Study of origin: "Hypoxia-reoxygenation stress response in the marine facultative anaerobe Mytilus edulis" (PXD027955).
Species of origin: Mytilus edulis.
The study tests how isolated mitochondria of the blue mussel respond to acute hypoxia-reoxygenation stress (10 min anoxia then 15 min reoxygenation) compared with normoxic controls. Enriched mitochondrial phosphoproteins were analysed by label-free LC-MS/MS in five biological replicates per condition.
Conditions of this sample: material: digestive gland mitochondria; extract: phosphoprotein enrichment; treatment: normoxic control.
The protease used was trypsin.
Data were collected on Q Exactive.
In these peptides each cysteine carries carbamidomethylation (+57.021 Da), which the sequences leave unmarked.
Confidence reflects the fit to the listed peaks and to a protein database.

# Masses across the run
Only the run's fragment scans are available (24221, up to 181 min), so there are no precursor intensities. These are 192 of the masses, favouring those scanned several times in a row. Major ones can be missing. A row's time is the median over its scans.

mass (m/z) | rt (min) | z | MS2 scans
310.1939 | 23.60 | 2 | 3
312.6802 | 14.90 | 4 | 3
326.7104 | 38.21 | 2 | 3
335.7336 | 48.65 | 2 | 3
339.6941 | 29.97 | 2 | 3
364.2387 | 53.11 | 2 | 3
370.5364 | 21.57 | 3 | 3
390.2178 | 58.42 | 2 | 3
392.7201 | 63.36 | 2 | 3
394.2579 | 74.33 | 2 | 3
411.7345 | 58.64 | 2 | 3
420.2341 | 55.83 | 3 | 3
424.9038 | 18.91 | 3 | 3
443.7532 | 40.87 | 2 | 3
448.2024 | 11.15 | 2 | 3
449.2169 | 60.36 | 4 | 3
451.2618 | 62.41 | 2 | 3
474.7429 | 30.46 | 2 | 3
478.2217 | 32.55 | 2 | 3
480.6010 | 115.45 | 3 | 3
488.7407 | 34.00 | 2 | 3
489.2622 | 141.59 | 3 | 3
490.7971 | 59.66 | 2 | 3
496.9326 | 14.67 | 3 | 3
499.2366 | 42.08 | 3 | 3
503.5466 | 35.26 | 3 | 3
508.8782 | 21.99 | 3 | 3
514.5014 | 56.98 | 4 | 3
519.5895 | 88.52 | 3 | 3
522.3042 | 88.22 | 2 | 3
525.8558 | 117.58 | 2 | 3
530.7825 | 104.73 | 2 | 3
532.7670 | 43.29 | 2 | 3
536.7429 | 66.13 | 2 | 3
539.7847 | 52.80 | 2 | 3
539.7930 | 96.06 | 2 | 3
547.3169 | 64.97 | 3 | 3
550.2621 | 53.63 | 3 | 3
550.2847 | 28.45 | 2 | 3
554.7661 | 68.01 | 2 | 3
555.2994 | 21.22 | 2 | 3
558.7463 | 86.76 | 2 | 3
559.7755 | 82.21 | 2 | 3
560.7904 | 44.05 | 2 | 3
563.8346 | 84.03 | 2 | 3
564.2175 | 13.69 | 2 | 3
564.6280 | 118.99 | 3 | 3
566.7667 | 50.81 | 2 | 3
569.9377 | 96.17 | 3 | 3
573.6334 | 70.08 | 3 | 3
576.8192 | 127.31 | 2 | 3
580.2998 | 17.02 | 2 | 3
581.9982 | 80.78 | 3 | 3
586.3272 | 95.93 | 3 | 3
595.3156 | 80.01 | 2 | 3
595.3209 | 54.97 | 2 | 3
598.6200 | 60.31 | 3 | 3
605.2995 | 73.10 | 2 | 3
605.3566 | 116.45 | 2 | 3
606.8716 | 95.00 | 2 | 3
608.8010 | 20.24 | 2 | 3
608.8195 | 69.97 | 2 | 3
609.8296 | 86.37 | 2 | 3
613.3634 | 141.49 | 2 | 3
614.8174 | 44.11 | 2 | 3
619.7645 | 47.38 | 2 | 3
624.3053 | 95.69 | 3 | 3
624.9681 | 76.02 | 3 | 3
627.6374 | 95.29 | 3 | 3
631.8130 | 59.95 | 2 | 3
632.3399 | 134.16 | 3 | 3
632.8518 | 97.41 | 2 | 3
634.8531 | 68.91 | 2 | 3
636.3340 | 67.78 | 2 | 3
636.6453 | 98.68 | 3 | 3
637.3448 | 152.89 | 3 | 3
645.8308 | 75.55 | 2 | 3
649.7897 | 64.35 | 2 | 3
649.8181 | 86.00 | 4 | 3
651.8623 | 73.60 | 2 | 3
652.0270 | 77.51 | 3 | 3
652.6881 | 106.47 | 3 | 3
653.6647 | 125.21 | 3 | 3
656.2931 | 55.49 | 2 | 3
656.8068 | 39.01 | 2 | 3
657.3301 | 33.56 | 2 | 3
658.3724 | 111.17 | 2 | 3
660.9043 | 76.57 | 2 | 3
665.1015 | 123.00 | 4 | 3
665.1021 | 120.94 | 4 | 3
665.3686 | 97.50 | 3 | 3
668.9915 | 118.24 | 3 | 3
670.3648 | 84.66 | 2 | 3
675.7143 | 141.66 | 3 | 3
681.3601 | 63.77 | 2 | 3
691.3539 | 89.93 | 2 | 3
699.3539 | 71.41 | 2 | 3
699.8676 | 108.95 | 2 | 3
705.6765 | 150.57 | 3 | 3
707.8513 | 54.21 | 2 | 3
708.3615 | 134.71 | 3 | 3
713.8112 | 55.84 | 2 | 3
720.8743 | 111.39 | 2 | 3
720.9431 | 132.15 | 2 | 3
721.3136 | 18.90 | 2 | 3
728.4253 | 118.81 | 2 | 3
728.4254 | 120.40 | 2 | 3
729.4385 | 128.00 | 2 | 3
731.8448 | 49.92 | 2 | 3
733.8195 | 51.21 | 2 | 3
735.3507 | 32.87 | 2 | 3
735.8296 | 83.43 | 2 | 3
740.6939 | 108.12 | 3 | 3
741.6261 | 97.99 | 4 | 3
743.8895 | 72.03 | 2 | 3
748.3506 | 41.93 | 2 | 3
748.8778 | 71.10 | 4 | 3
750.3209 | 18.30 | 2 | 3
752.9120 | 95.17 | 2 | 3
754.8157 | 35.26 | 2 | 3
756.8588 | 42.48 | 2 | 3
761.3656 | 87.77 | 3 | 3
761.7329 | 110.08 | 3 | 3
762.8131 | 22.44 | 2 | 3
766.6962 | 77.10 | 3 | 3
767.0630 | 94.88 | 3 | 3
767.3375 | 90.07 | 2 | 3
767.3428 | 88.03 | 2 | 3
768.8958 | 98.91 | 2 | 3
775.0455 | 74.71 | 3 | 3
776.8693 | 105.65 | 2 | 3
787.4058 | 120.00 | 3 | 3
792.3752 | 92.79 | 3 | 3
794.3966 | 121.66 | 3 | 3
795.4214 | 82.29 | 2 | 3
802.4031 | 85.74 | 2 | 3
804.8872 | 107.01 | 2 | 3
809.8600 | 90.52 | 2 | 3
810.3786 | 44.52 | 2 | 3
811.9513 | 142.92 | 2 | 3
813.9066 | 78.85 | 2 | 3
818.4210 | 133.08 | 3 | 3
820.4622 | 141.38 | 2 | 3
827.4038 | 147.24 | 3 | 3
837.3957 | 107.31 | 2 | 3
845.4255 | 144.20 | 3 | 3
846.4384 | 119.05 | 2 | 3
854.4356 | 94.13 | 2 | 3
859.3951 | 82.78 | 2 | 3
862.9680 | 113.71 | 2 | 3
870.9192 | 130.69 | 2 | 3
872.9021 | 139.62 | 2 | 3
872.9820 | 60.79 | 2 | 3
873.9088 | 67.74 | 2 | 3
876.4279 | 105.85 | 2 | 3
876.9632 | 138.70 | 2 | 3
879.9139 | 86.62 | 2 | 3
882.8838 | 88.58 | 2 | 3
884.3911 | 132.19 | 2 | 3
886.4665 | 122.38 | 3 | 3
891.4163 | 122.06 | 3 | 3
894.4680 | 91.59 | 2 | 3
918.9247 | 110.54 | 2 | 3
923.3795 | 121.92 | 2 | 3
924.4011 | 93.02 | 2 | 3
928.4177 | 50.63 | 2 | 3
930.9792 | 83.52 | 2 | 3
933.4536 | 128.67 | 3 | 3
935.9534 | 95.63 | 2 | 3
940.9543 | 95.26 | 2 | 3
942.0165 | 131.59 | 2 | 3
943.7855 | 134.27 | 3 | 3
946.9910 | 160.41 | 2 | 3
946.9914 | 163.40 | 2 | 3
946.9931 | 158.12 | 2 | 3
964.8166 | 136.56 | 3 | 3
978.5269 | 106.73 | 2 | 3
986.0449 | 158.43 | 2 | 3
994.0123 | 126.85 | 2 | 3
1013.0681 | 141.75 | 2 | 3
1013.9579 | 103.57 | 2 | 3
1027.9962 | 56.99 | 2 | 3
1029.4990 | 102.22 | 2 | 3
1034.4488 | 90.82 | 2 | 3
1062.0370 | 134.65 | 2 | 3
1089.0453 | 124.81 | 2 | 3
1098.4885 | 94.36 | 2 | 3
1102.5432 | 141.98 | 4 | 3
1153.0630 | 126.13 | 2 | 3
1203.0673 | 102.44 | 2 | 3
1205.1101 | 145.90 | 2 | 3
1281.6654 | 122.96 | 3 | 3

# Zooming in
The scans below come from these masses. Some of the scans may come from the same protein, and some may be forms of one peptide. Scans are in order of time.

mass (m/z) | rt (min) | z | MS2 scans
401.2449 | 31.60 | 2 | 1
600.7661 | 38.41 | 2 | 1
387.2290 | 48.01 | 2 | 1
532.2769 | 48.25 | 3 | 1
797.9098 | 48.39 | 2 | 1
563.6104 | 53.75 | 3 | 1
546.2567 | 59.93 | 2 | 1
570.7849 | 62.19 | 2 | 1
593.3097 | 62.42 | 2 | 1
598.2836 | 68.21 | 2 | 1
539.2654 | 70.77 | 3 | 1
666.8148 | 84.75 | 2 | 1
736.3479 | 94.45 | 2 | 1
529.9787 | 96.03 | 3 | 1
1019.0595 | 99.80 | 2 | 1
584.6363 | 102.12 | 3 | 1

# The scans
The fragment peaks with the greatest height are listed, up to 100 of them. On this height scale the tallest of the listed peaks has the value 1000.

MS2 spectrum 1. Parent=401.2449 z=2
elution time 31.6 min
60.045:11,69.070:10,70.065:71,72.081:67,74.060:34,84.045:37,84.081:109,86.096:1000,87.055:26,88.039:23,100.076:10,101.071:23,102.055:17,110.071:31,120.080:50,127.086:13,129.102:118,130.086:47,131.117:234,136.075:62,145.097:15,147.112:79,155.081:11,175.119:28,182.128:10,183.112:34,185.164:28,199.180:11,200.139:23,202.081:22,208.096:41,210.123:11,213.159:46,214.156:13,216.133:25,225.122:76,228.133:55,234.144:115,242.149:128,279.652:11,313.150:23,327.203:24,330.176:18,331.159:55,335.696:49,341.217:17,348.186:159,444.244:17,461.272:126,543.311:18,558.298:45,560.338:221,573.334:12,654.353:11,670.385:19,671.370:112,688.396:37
Match: LQVLNSK
Posterior probability: 99%
Source protein: Uncharacterized protein (MEDL_51380, A0A8S3UDI1)
Assigned peaks:
immonium L/I	86.096
y5	560.338
y3	348.186
b2	242.149
y4	461.272
y1-H2O	129.102
y2	234.144
y6-NH3	671.370
immonium K-NH3	84.081
y1	147.112
b2-NH3	225.122
immonium V	72.081
y3-NH3	331.159
int. QV	228.133
y6-H2O 2+	335.696
y1-NH3	130.086
int. VL	213.159
immonium Q-NH3	84.045
y6	688.396
int. VL-CO	185.164
immonium N	87.055
y2-H2O	216.133
int. VLN	327.203
int. QV-CO	200.139
immonium Q	101.071
int. NS	202.081
y6-H2O	670.385
y5-NH3	543.311
y3-H2O	330.176
b3	341.217
y4-NH3	444.244
a2	214.156
immonium S	60.045

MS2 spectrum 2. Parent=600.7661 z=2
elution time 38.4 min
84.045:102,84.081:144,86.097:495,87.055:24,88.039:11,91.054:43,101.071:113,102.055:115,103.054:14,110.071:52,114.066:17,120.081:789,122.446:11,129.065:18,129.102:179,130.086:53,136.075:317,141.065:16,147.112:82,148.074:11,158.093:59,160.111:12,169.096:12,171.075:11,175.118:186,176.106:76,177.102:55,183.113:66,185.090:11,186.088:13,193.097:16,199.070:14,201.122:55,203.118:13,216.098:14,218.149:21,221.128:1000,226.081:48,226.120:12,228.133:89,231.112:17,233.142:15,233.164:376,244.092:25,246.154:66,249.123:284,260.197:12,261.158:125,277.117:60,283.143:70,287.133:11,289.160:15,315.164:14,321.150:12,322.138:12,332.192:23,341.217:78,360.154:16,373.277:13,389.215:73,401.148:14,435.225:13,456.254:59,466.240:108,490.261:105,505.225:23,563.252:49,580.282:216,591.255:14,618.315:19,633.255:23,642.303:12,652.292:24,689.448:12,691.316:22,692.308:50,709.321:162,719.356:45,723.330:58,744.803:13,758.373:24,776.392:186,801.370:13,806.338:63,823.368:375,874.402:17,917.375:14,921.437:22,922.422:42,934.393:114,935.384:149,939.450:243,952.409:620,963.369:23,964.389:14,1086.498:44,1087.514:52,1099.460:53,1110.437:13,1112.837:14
Match: TFENENGYAR
Posterior probability: 99%
Source protein: Fibrinogen-related protein 2 (E7CIB4)
Assigned peaks:
a2	221.128
immonium F	120.081
y8	952.409
y7	823.368
immonium Y	136.075
b2	249.123
y5	580.282
y1	175.118
y6	709.321
y8-NH3	935.384
immonium E	102.055
y8-H2O	934.393
y4	466.240
immonium E-H2O	84.045
y2	246.154
y7-NH3	806.338
int. FE	277.117
y1-NH3	158.093
y5-NH3	563.252
int. EN-H2O	226.081
int. EN	244.092
immonium N	87.055
y6-H2O	691.316
b2-H2O	231.112
b3-H2O	360.154
int. EN-CO	216.098

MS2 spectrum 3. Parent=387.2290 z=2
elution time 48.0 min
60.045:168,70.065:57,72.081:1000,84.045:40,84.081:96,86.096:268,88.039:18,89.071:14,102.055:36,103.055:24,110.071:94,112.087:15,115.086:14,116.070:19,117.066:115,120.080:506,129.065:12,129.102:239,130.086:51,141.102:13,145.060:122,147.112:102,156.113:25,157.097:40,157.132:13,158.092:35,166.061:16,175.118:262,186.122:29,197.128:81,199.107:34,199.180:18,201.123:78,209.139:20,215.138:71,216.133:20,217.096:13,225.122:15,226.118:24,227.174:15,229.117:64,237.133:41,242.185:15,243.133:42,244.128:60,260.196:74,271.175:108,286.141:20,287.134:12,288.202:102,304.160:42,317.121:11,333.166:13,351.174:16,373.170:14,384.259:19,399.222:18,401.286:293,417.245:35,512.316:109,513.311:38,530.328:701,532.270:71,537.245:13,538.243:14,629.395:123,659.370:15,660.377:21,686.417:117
Match: SGVEILR
Posterior probability: 99%
Source protein: Uncharacterized protein (MEDL_51380, A0A8S3UDI1)
Assigned peaks:
immonium V	72.081
y4	530.328
y3	401.286
immonium L/I	86.096
y1	175.118
int. GV-CO	129.102
a1	60.045
y5	629.395
b2	145.060
y6	686.417
a2	117.066
y4-H2O	512.316
y2-NH3	271.175
y2	288.202
int. VE-CO	201.123
int. EI-CO	215.138
int. VE	229.117
b3	244.128
int. EI	243.133
immonium E-H2O	84.045
int. GV	157.097
immonium E	102.055
y1-NH3	158.092
b3-H2O	226.118
a3	216.133
int. GVE	286.141
y3-NH3	384.259
int. GVEI	399.222
int. IL-CO	199.180
int. EI-H2O	225.122
int. IL	227.174
immonium R-NH3	112.087
b4	373.170

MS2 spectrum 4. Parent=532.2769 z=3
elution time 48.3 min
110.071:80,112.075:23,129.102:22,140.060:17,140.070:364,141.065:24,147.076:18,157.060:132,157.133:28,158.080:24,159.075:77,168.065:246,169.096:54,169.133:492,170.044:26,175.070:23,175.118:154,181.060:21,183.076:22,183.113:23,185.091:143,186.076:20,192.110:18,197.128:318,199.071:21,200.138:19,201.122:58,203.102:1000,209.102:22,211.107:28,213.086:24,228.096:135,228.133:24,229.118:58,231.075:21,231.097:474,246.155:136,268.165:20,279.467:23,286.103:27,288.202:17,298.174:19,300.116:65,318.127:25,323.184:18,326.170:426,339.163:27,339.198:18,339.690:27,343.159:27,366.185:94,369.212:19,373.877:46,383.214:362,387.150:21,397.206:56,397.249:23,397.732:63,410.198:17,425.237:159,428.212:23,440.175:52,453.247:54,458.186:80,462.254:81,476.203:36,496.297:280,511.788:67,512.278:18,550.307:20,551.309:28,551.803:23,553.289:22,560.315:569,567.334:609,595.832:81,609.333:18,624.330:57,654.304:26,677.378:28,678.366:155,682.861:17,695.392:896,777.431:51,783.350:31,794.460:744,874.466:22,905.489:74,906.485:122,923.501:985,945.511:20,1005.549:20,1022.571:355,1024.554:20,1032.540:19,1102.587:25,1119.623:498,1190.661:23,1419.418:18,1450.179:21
Match: TESSAPVEVQAIHAR
Posterior probability: 75%
Assigned peaks:
a2	203.102
y8	923.501
y6	695.392
y7	794.460
y5	567.334
y10 2+	560.315
y10	1119.623
int. PV-CO	169.133
b2	231.097
int. PVE	326.170
y3	383.214
y9	1022.571
int. PV	197.128
y4	496.297
int. PVEV	425.237
y6-NH3	678.366
y1	175.118
y2	246.155
int. SS-H2O	157.060
y3-NH3	366.185
y11 2+	595.832
y8 2+	462.254
immonium H	110.071
b5-H2O	458.186
int. SA	159.075
y8-H2O	905.489
y9 2+	511.788
b3-H2O	300.116
y7 2+	397.732
int. VE-CO	201.122
int. VE	229.118
int. PVEVQA	624.330
int. APVE	397.206
int. AP	169.096
y8-H2O 2+	453.247
y7-NH3	777.431
b8-H2O	783.350
y10-H2O 2+	551.309
int. VE-H2O	211.107
int. SSAP	343.159
y6-NH3 2+	339.690
b7-H2O	654.304
b3	318.127
y10-NH3	1102.587
b2-H2O	213.086
int. SA-H2O	141.065
int. VQ	228.133
int. SS	175.070
y10-NH3 2+	551.803
y11	1190.661
int. EVQA	428.212
int. HA	209.102
b4-H2O	387.150
y9-NH3	1005.549
int. APV	268.165
y5-NH3	550.307
int. VQ-CO	200.138
int. SS-CO	147.076
y3 2+	192.110
y13 2+	682.861

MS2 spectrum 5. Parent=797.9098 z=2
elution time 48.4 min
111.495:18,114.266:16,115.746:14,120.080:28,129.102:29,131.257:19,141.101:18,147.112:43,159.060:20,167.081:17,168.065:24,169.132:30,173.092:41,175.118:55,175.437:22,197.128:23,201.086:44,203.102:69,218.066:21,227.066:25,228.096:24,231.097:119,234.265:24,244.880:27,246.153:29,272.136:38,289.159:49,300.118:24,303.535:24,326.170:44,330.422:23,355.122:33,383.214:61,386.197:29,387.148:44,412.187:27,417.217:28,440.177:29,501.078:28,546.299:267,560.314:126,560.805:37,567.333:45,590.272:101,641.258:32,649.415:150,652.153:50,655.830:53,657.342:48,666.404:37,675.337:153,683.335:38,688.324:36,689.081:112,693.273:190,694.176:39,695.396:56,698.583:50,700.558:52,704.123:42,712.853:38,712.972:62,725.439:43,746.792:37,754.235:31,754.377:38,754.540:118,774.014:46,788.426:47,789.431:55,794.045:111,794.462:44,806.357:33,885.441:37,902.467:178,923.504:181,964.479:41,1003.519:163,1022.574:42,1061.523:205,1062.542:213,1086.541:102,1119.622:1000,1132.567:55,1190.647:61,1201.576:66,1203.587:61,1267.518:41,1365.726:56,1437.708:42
Match: TESSAPVEVQAIHAR
Posterior probability: 75%
Assigned peaks:
y10	1119.622
y8	923.504
b13 2+	675.337
y10 2+	560.314
b2	231.097
a2	203.102
y3	383.214
y11	1190.647
y6	695.396
y1	175.118
y5	567.333
y7	794.462
b4-H2O	387.148
int. PVE	326.170
y9	1022.574
y2	246.153
b3-H2O	300.118

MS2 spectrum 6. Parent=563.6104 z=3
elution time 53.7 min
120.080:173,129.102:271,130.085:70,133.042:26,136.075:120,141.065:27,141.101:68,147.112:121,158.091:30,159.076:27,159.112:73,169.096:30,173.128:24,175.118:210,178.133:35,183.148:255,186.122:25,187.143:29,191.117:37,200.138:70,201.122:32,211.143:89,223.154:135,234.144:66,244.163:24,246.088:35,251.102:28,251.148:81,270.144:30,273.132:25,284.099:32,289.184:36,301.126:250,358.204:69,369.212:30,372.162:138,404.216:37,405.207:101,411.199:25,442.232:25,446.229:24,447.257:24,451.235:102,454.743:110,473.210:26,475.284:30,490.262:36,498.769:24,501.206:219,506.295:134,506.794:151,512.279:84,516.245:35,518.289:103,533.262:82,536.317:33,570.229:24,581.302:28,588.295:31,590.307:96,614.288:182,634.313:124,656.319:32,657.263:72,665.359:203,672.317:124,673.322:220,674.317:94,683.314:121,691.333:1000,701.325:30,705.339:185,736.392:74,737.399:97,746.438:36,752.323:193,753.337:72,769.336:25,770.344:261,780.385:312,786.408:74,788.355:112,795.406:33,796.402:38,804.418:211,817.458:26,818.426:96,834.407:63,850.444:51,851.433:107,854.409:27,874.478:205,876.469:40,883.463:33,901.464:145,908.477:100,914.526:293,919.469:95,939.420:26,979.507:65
Match: YHAEISSPIGTQTER
Posterior probability: 99%
Source protein: methylcrotonoyl-CoA carboxylase (MEDL_20769, A0A8S3RI43)
Assigned peaks:
y6	691.333
b7-H2O	770.344
int. PI-CO	183.148
b2	301.126
y6-H2O	673.322
b4	501.206
y7	804.418
y1	175.118
b5	614.288
y8	901.464
b3	372.162
y5	634.313
b6-H2O	683.314
immonium Y	136.075
b7	788.355
y8 2+	451.235
y3	405.207
y6-NH3	674.317
int. PI	211.143
y4	533.262
y7-H2O	786.408
y4-NH3	516.245
y8-H2O	883.463
int. IS	201.122
int. PIGT	369.212
y1-NH3	158.091
b6	701.325
b4 2+	251.102
int. GT-H2O	141.065
int. GT	159.076
a4	473.210
y8-H2O 2+	442.232
a2	273.132
int. IS-CO	173.128

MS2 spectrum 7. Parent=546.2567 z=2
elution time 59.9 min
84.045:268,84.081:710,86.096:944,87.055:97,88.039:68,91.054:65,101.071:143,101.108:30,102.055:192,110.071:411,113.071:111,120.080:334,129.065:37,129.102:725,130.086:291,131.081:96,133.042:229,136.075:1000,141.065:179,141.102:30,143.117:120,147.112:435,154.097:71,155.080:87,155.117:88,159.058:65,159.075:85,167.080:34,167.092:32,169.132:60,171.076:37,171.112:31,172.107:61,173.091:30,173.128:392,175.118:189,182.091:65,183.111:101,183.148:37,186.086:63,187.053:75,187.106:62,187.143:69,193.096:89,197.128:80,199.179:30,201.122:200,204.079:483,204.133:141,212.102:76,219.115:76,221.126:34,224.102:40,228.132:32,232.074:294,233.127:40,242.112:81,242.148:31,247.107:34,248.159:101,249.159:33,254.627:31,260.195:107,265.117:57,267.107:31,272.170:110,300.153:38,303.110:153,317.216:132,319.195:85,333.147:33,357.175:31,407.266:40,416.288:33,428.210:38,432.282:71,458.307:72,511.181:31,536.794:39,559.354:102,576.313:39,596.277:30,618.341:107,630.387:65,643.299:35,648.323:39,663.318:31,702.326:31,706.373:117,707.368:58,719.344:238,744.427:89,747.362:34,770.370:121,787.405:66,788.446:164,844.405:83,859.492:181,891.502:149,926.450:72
Match: TGYSM[+15.9949]EFLK
Posterior probability: 99%
Source protein: NAD(P)H oxidoreductase RTN4IP1, mitochondrial (MEDL_58556, A0A8S3UJP3)
Assigned peaks:
immonium Y	136.075
immonium L/I	86.096
y1-H2O	129.102
immonium K-NH3	84.081
y1	147.112
immonium F	120.080
y1-NH3	130.086
immonium E-H2O	84.045
immonium E	102.055
b2-H2O	141.065
y6	770.370
y6-CH4SO	706.373
y2	260.195
a2	131.081
b2	159.075
y8-CH4SO	926.450
y3	407.266
int. SM[+15.9949]EF	511.181
immonium K	101.108

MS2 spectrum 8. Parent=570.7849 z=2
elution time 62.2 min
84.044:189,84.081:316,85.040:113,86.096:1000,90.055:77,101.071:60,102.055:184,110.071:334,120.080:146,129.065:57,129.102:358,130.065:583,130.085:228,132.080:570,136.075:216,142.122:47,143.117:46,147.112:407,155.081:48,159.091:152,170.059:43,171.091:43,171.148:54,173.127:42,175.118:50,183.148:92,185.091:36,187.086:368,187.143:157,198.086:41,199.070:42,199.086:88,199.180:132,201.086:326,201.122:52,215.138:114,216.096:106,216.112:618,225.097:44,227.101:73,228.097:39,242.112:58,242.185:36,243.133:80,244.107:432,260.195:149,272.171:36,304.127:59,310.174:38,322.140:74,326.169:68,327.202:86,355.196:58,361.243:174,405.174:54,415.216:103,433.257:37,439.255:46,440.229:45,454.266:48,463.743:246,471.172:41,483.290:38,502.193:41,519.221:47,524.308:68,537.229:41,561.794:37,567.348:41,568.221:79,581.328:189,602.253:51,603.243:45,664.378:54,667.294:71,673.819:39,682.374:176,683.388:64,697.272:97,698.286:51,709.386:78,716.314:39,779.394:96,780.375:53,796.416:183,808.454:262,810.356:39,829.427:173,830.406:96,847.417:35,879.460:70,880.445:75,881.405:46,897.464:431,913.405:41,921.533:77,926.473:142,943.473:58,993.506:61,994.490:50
Match: GWTNTGYTIK
Posterior probability: 99%
Source protein: Uncharacterized protein (MEDL_51380, A0A8S3UDI1)
Assigned peaks:
immonium L/I	86.096
a2	216.112
b2	244.107
y8	897.464
y1	147.112
y1-H2O	129.102
immonium K-NH3	84.081
y1-NH3	130.085
immonium Y	136.075
y5	581.328
y7	796.416
y6	682.374
y3	361.243
immonium W	159.091
y2	260.195
y7-NH3	779.394
y8-NH3	880.445
int. TGY	322.140
y8-H2O	879.460
y4	524.308
int. TGY-H2O	304.127
y8-H2O 2+	440.229
y2-H2O	242.185

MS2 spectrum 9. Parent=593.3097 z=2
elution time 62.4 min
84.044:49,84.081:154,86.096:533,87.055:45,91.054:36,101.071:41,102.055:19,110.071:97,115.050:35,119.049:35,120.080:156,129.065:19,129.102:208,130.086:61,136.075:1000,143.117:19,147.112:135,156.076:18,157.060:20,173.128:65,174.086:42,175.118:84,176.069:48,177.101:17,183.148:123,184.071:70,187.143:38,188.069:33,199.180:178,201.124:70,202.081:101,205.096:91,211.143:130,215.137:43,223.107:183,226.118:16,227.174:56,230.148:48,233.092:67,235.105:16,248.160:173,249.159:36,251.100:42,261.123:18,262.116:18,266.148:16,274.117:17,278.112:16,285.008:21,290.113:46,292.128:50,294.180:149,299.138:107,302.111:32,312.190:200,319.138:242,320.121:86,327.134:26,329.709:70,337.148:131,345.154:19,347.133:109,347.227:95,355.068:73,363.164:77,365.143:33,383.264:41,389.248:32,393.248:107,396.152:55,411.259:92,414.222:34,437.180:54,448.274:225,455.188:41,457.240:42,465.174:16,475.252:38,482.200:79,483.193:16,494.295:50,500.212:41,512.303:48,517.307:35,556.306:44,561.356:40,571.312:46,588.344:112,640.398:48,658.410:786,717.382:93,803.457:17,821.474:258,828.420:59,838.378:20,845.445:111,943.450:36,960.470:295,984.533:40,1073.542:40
Match: GGSYYPITVTK
Posterior probability: 99%
Source protein: methylcrotonoyl-CoA carboxylase (MEDL_20769, A0A8S3RI43)
Assigned peaks:
immonium Y	136.075
y6	658.410
immonium L/I	86.096
y7	821.474
y4	448.274
y1-H2O	129.102
int. PIT	312.190
int. SY-CO	223.107
y2	248.160
immonium K-NH3	84.081
int. PIT-H2O	294.180
y1	147.112
a4	337.148
int. PI	211.143
int. PI-CO	183.148
b4-H2O	347.133
int. YY-CO	299.138
b3	202.081
y3	347.227
int. PITV	411.259
b3-H2O	184.071
int. TV	201.124
y6 2+	329.709
int. SY-H2O	233.092
int. TV-CO	173.128
y1-NH3	130.086
y6-H2O	640.398
int. PITVT	512.303
y2-H2O	230.148
a2	87.055
int. IT	215.137
int. SY	251.100
a3	174.086
y8	984.533
y5	561.356
int. IT-CO	187.143
int. YPIT	475.252
b2	115.050
b4	365.143
int. YY	327.134
int. YP	261.123
y7-H2O	803.457

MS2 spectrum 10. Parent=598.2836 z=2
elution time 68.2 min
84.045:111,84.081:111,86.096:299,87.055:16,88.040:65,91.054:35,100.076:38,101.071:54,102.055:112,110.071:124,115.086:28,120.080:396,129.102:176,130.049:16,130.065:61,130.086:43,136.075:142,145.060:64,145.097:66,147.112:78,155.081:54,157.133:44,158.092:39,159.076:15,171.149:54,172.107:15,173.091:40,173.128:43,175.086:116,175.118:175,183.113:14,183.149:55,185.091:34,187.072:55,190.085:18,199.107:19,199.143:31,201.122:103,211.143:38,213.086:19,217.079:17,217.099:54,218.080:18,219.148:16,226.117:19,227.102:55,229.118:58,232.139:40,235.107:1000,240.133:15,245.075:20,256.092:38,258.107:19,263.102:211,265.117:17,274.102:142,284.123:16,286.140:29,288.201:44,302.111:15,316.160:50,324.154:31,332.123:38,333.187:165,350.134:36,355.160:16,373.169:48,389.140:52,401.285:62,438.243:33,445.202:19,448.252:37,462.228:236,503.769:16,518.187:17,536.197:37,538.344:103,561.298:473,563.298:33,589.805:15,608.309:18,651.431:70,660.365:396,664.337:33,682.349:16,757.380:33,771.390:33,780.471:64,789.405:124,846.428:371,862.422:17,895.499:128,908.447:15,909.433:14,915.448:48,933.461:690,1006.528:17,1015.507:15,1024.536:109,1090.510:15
Match: DFSGEVVETGR
Posterior probability: 99%
Source protein: NAD(P)H oxidoreductase RTN4IP1, mitochondrial (MEDL_58556, A0A8S3UJP3)
Assigned peaks:
a2	235.107
y9	933.461
y5	561.298
y6	660.365
immonium F	120.080
y8	846.428
y4	462.228
b2	263.102
y1	175.118
y3	333.187
int. SGE	274.102
y7	789.405
immonium E	102.055
immonium E-H2O	84.045
int. EV-CO	201.122
a1	88.040
int. SG	145.060
int. EV	229.118
int. GE	187.072
int. VV-CO	171.149
b4-H2O	389.140
y3-NH3	316.160
int. SGEV	373.169
y9-H2O	915.448
y2	232.139
y1-NH3	158.092
b3-H2O	332.123
int. SGE-H2O	256.092
b5	536.197
b3	350.134
y7-H2O	771.390
int. VV	199.143
int. GEV	286.140
y4-NH3	445.202
b5-H2O	518.187
int. TG	159.076
Probable co-eluting peptide: ATEDELHLLR [z=2] - b2 173.091, y2 288.201, y3 401.285, y4 538.344, y5 651.431, y6 780.471, y7 895.499, b8 909.433, y8 1024.536

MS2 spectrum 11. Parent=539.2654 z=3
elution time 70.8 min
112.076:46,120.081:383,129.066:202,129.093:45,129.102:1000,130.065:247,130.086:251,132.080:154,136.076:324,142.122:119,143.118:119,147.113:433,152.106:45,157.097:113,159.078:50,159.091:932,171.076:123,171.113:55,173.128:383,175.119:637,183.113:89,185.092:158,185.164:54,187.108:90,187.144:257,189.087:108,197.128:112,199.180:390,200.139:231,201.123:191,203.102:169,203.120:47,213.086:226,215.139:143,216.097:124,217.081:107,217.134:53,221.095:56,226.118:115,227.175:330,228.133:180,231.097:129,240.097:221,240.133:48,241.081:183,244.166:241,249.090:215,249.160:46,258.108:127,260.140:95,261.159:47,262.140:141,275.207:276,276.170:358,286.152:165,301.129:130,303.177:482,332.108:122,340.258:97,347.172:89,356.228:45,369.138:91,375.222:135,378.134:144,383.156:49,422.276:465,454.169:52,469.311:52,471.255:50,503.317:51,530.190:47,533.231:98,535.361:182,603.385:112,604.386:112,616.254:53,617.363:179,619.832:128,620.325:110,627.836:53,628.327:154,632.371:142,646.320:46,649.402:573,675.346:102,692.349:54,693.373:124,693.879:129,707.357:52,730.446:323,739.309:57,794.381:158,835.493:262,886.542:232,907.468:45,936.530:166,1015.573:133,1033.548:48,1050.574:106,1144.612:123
Match: M[+15.9949]TESTNTWNIFKK
Posterior probability: 99%
Source protein: Uncharacterized protein (MEDL_51380, A0A8S3UDI1)
Assigned peaks:
y1-H2O	129.102
immonium W	159.091
y5	649.402
y3	422.276
y1	147.113
immonium F	120.081
y2	275.207
y1-NH3	130.086
b2	249.090
y4	535.361
y7	936.530
b2-CH4SO	185.092
b3	378.134
y5-NH3	632.371
y10 2+	619.832
y8	1050.574
y11-H2O 2+	675.346
a2	221.095
b6-CH4SO	616.254
y8-NH3	1033.548

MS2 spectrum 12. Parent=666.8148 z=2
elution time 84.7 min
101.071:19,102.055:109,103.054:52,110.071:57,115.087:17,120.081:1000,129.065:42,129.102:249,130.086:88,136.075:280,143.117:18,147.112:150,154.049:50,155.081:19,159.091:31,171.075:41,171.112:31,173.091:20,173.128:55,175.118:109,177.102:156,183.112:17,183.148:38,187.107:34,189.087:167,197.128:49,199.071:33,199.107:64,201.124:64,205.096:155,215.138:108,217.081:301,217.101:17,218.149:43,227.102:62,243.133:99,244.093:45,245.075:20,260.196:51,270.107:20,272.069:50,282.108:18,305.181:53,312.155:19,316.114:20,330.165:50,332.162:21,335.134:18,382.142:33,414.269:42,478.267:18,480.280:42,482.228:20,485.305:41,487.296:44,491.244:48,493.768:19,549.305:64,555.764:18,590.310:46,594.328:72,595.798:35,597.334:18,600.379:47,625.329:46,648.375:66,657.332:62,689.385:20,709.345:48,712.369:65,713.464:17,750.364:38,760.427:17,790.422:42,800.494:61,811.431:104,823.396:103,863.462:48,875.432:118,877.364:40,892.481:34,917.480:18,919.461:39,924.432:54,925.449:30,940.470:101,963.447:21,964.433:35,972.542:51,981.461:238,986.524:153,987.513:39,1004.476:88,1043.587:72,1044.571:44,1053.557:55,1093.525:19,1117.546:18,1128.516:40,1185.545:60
Match: FGFGTNDNGYLK
Posterior probability: 99%
Source protein: E1.3.3.6 (MEDL_12348, A0A8S3QSF4)
Assigned peaks:
immonium F	120.081
immonium Y	136.075
y1-H2O	129.102
y9	981.461
a2	177.102
b2	205.096
y1	147.112
y7	823.396
y1-NH3	130.086
y5	594.328
y11	1185.545
y8	924.432
y2	260.196
y9 2+	491.244
y6	709.345
y4	480.280
y10	1128.516
y9-NH3	964.433
y9-H2O	963.447
y9-H2O 2+	482.228
y10-H2O 2+	555.764
int. NGY	335.134

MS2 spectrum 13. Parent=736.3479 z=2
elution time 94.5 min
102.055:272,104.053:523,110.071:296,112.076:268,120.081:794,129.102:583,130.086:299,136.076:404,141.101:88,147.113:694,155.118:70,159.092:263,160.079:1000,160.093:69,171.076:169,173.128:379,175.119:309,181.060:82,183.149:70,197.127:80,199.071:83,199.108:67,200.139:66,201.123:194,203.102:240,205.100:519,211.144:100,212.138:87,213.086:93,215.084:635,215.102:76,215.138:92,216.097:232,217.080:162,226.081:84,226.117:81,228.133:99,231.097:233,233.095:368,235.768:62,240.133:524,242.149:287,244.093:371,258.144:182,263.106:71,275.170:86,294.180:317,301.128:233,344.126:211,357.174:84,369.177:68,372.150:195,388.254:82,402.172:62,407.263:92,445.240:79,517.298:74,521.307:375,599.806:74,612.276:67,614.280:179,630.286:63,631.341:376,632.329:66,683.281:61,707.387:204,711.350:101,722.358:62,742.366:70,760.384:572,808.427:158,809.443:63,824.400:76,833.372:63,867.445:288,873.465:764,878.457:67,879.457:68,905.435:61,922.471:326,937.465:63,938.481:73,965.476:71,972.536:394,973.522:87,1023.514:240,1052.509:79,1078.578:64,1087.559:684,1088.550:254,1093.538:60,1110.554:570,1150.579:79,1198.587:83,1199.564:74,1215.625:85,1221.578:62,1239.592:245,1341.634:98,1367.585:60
Match: MTESTNTWNIFK
Posterior probability: 99%
Source protein: Uncharacterized protein (MEDL_51380, A0A8S3UDI1)
Assigned peaks:
immonium F	120.081
y1	147.113
b2-H2O	215.084
y1-H2O	129.102
y9	1110.554
immonium M	104.053
a2	205.100
y4	521.307
b2	233.095
y7	922.471
y2	294.180
y1-NH3	130.086
immonium E	102.055
immonium W	159.092
y10	1239.592
y8	1023.514
b3-H2O	344.126
y5	707.387
y6	808.427
y3	407.263
y10-H2O	1221.578
int. NTW	402.172
y7-NH3	905.435
y9-NH3	1093.538
Probable co-eluting peptide: GSLQDVLENEQIK [z=2] - b3 258.144, y3 388.254, y4 517.298, y5 631.341, y6 760.384, y7 873.465, y8 972.536, y9 1087.559

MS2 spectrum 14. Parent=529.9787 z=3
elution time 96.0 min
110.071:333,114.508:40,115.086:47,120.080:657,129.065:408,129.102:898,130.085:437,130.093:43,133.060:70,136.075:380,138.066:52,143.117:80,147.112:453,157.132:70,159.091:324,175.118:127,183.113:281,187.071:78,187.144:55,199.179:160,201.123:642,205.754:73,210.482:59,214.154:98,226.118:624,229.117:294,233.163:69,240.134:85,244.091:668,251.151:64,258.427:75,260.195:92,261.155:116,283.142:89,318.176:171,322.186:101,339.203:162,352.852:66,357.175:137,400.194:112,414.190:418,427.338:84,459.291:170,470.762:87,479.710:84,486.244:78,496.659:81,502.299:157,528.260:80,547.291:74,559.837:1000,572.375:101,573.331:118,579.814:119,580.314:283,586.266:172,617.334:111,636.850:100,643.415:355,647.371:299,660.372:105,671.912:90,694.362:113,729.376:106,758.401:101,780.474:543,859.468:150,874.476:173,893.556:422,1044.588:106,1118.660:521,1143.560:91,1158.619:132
Match: LDQLPQLHALAAGLK
Posterior probability: 99%
Source protein: E1.3.3.6 (MEDL_12348, A0A8S3QSF4)
Assigned peaks:
y11 2+	559.837
y1-H2O	129.102
a2	201.123
y8	780.474
y11	1118.660
y1	147.112
y1-NH3	130.085
y9	893.556
y7	643.415
immonium H	110.071
b2	229.117
y5	459.291
int. QLP	339.203
b3	357.175
y6	572.375
int. LHA	322.186
y2	260.195

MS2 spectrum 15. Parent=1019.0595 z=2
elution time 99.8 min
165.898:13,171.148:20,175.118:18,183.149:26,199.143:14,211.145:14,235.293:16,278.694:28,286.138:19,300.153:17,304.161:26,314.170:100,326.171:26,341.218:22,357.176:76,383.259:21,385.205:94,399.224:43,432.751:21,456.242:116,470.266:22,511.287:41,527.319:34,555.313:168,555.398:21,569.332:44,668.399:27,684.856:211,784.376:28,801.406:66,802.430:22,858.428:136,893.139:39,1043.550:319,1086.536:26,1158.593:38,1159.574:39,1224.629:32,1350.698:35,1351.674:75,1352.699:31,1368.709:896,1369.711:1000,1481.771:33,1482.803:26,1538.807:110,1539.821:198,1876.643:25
Match: VVDALGIPIDGKGPLGTEER as its M+1 isotope
Posterior probability: 90%
Source protein: ATP synthase subunit alpha (MEDL_55948, A0A8S3UNN8)
Assigned peaks:
y13 13C	1369.711
y13	1368.709
y10	1043.550
y13 2+	684.856
y15 13C	1539.821
b6	555.313
y8	858.428
y15	1538.807
b3	314.170
b4	385.205
int. DALG	357.176
y13-NH3	1351.674
y7	801.406
int. VDAL	399.224
int. PIDGK	511.287
y13-H2O	1350.698
a6	527.319
y14	1481.771
y7-NH3	784.376
b7	668.399
y2	304.161
int. PID	326.171
int. IP-CO	183.149
a2	171.148
int. VDA	286.138
y1	175.118
int. DAL	300.153
b2	199.143
int. IP	211.145

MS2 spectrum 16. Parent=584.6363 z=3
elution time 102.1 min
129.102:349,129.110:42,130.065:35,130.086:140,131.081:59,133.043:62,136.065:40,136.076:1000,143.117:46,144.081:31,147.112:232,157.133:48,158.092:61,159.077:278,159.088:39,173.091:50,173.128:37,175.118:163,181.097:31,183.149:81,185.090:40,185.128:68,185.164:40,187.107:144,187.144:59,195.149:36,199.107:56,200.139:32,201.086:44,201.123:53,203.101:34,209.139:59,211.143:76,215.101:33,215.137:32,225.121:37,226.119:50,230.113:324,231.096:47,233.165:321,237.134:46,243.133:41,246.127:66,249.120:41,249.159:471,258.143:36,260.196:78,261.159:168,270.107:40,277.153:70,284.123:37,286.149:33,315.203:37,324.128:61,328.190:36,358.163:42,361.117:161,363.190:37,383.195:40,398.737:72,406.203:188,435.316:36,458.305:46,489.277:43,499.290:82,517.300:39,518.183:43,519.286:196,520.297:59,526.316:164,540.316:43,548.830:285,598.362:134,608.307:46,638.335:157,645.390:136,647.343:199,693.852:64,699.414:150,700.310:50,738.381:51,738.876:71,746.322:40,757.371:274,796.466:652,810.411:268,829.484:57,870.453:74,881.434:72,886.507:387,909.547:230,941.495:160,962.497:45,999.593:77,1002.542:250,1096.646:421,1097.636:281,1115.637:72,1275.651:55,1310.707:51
Match: YIAECIDEIKQELK
Posterior probability: 99%
Source protein: AP3D (MEDL_25984, A0A8S3S041)
Assigned peaks:
immonium Y	136.076
a2	249.159
y1-H2O	129.102
y9-H2O	1097.636
y8	1002.542
y1	147.112
int. AEC	361.117
y10 2+	638.335
y1-NH3	130.086
y5	645.390
y4-H2O	499.290
y2	260.196
y9	1115.637
b2	277.153
y11-H2O 2+	693.852
immonium C(cam)	133.043
y10	1275.651
y12 2+	738.381
int. IDE	358.163
y4	517.300

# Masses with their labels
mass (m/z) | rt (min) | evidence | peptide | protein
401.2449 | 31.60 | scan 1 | LQVLNSK | Uncharacterized protein (A0A8S3UDI1)
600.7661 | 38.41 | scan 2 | TFENENGYAR | Fibrinogen-related protein 2 (E7CIB4)
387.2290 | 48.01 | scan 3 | SGVEILR | Uncharacterized protein (A0A8S3UDI1)
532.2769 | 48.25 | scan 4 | TESSAPVEVQAIHAR (uncertain) | -
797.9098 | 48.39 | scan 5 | TESSAPVEVQAIHAR (uncertain) | -
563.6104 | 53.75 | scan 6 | YHAEISSPIGTQTER | methylcrotonoyl-CoA carboxylase (A0A8S3RI43)
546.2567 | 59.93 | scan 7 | TGYSM[+15.9949]EFLK | NAD(P)H oxidoreductase RTN4IP1, mitochondrial (A0A8S3UJP3)
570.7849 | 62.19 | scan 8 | GWTNTGYTIK | Uncharacterized protein (A0A8S3UDI1)
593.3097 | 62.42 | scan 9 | GGSYYPITVTK | methylcrotonoyl-CoA carboxylase (A0A8S3RI43)
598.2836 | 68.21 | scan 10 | DFSGEVVETGR | NAD(P)H oxidoreductase RTN4IP1, mitochondrial (A0A8S3UJP3)
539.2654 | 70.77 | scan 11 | M[+15.9949]TESTNTWNIFKK | Uncharacterized protein (A0A8S3UDI1)
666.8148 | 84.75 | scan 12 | FGFGTNDNGYLK | E1.3.3.6 (A0A8S3QSF4)
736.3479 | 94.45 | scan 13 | MTESTNTWNIFK | Uncharacterized protein (A0A8S3UDI1)
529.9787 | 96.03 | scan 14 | LDQLPQLHALAAGLK | E1.3.3.6 (A0A8S3QSF4)
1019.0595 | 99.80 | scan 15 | VVDALGIPIDGKGPLGTEER as its M+1 isotope | ATP synthase subunit alpha (A0A8S3UNN8)
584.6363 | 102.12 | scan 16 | YIAECIDEIKQELK | AP3D (A0A8S3S041)

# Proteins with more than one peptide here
- Scans 1, 3, 8, 11 and 13: 5 peptides of Uncharacterized protein (MEDL_51380, A0A8S3UDI1). These scans cover residues 203-212, 809-815, 1055-1061 and 1573-1585 of its 1690 residues.
- Scans 6 and 9: 2 peptides of methylcrotonoyl-CoA carboxylase (MEDL_20769, A0A8S3RI43). These scans cover residues 25-39 and 144-154 of its 295 residues.
- Scans 7 and 10: 2 peptides of NAD(P)H oxidoreductase RTN4IP1, mitochondrial (MEDL_58556, A0A8S3UJP3). These scans cover residues 138-148 and 298-306 of its 417 residues.
- Scans 12 and 14: 2 peptides of E1.3.3.6 (MEDL_12348, A0A8S3QSF4). These scans cover residues 670-681 and 804-818 of its 1096 residues.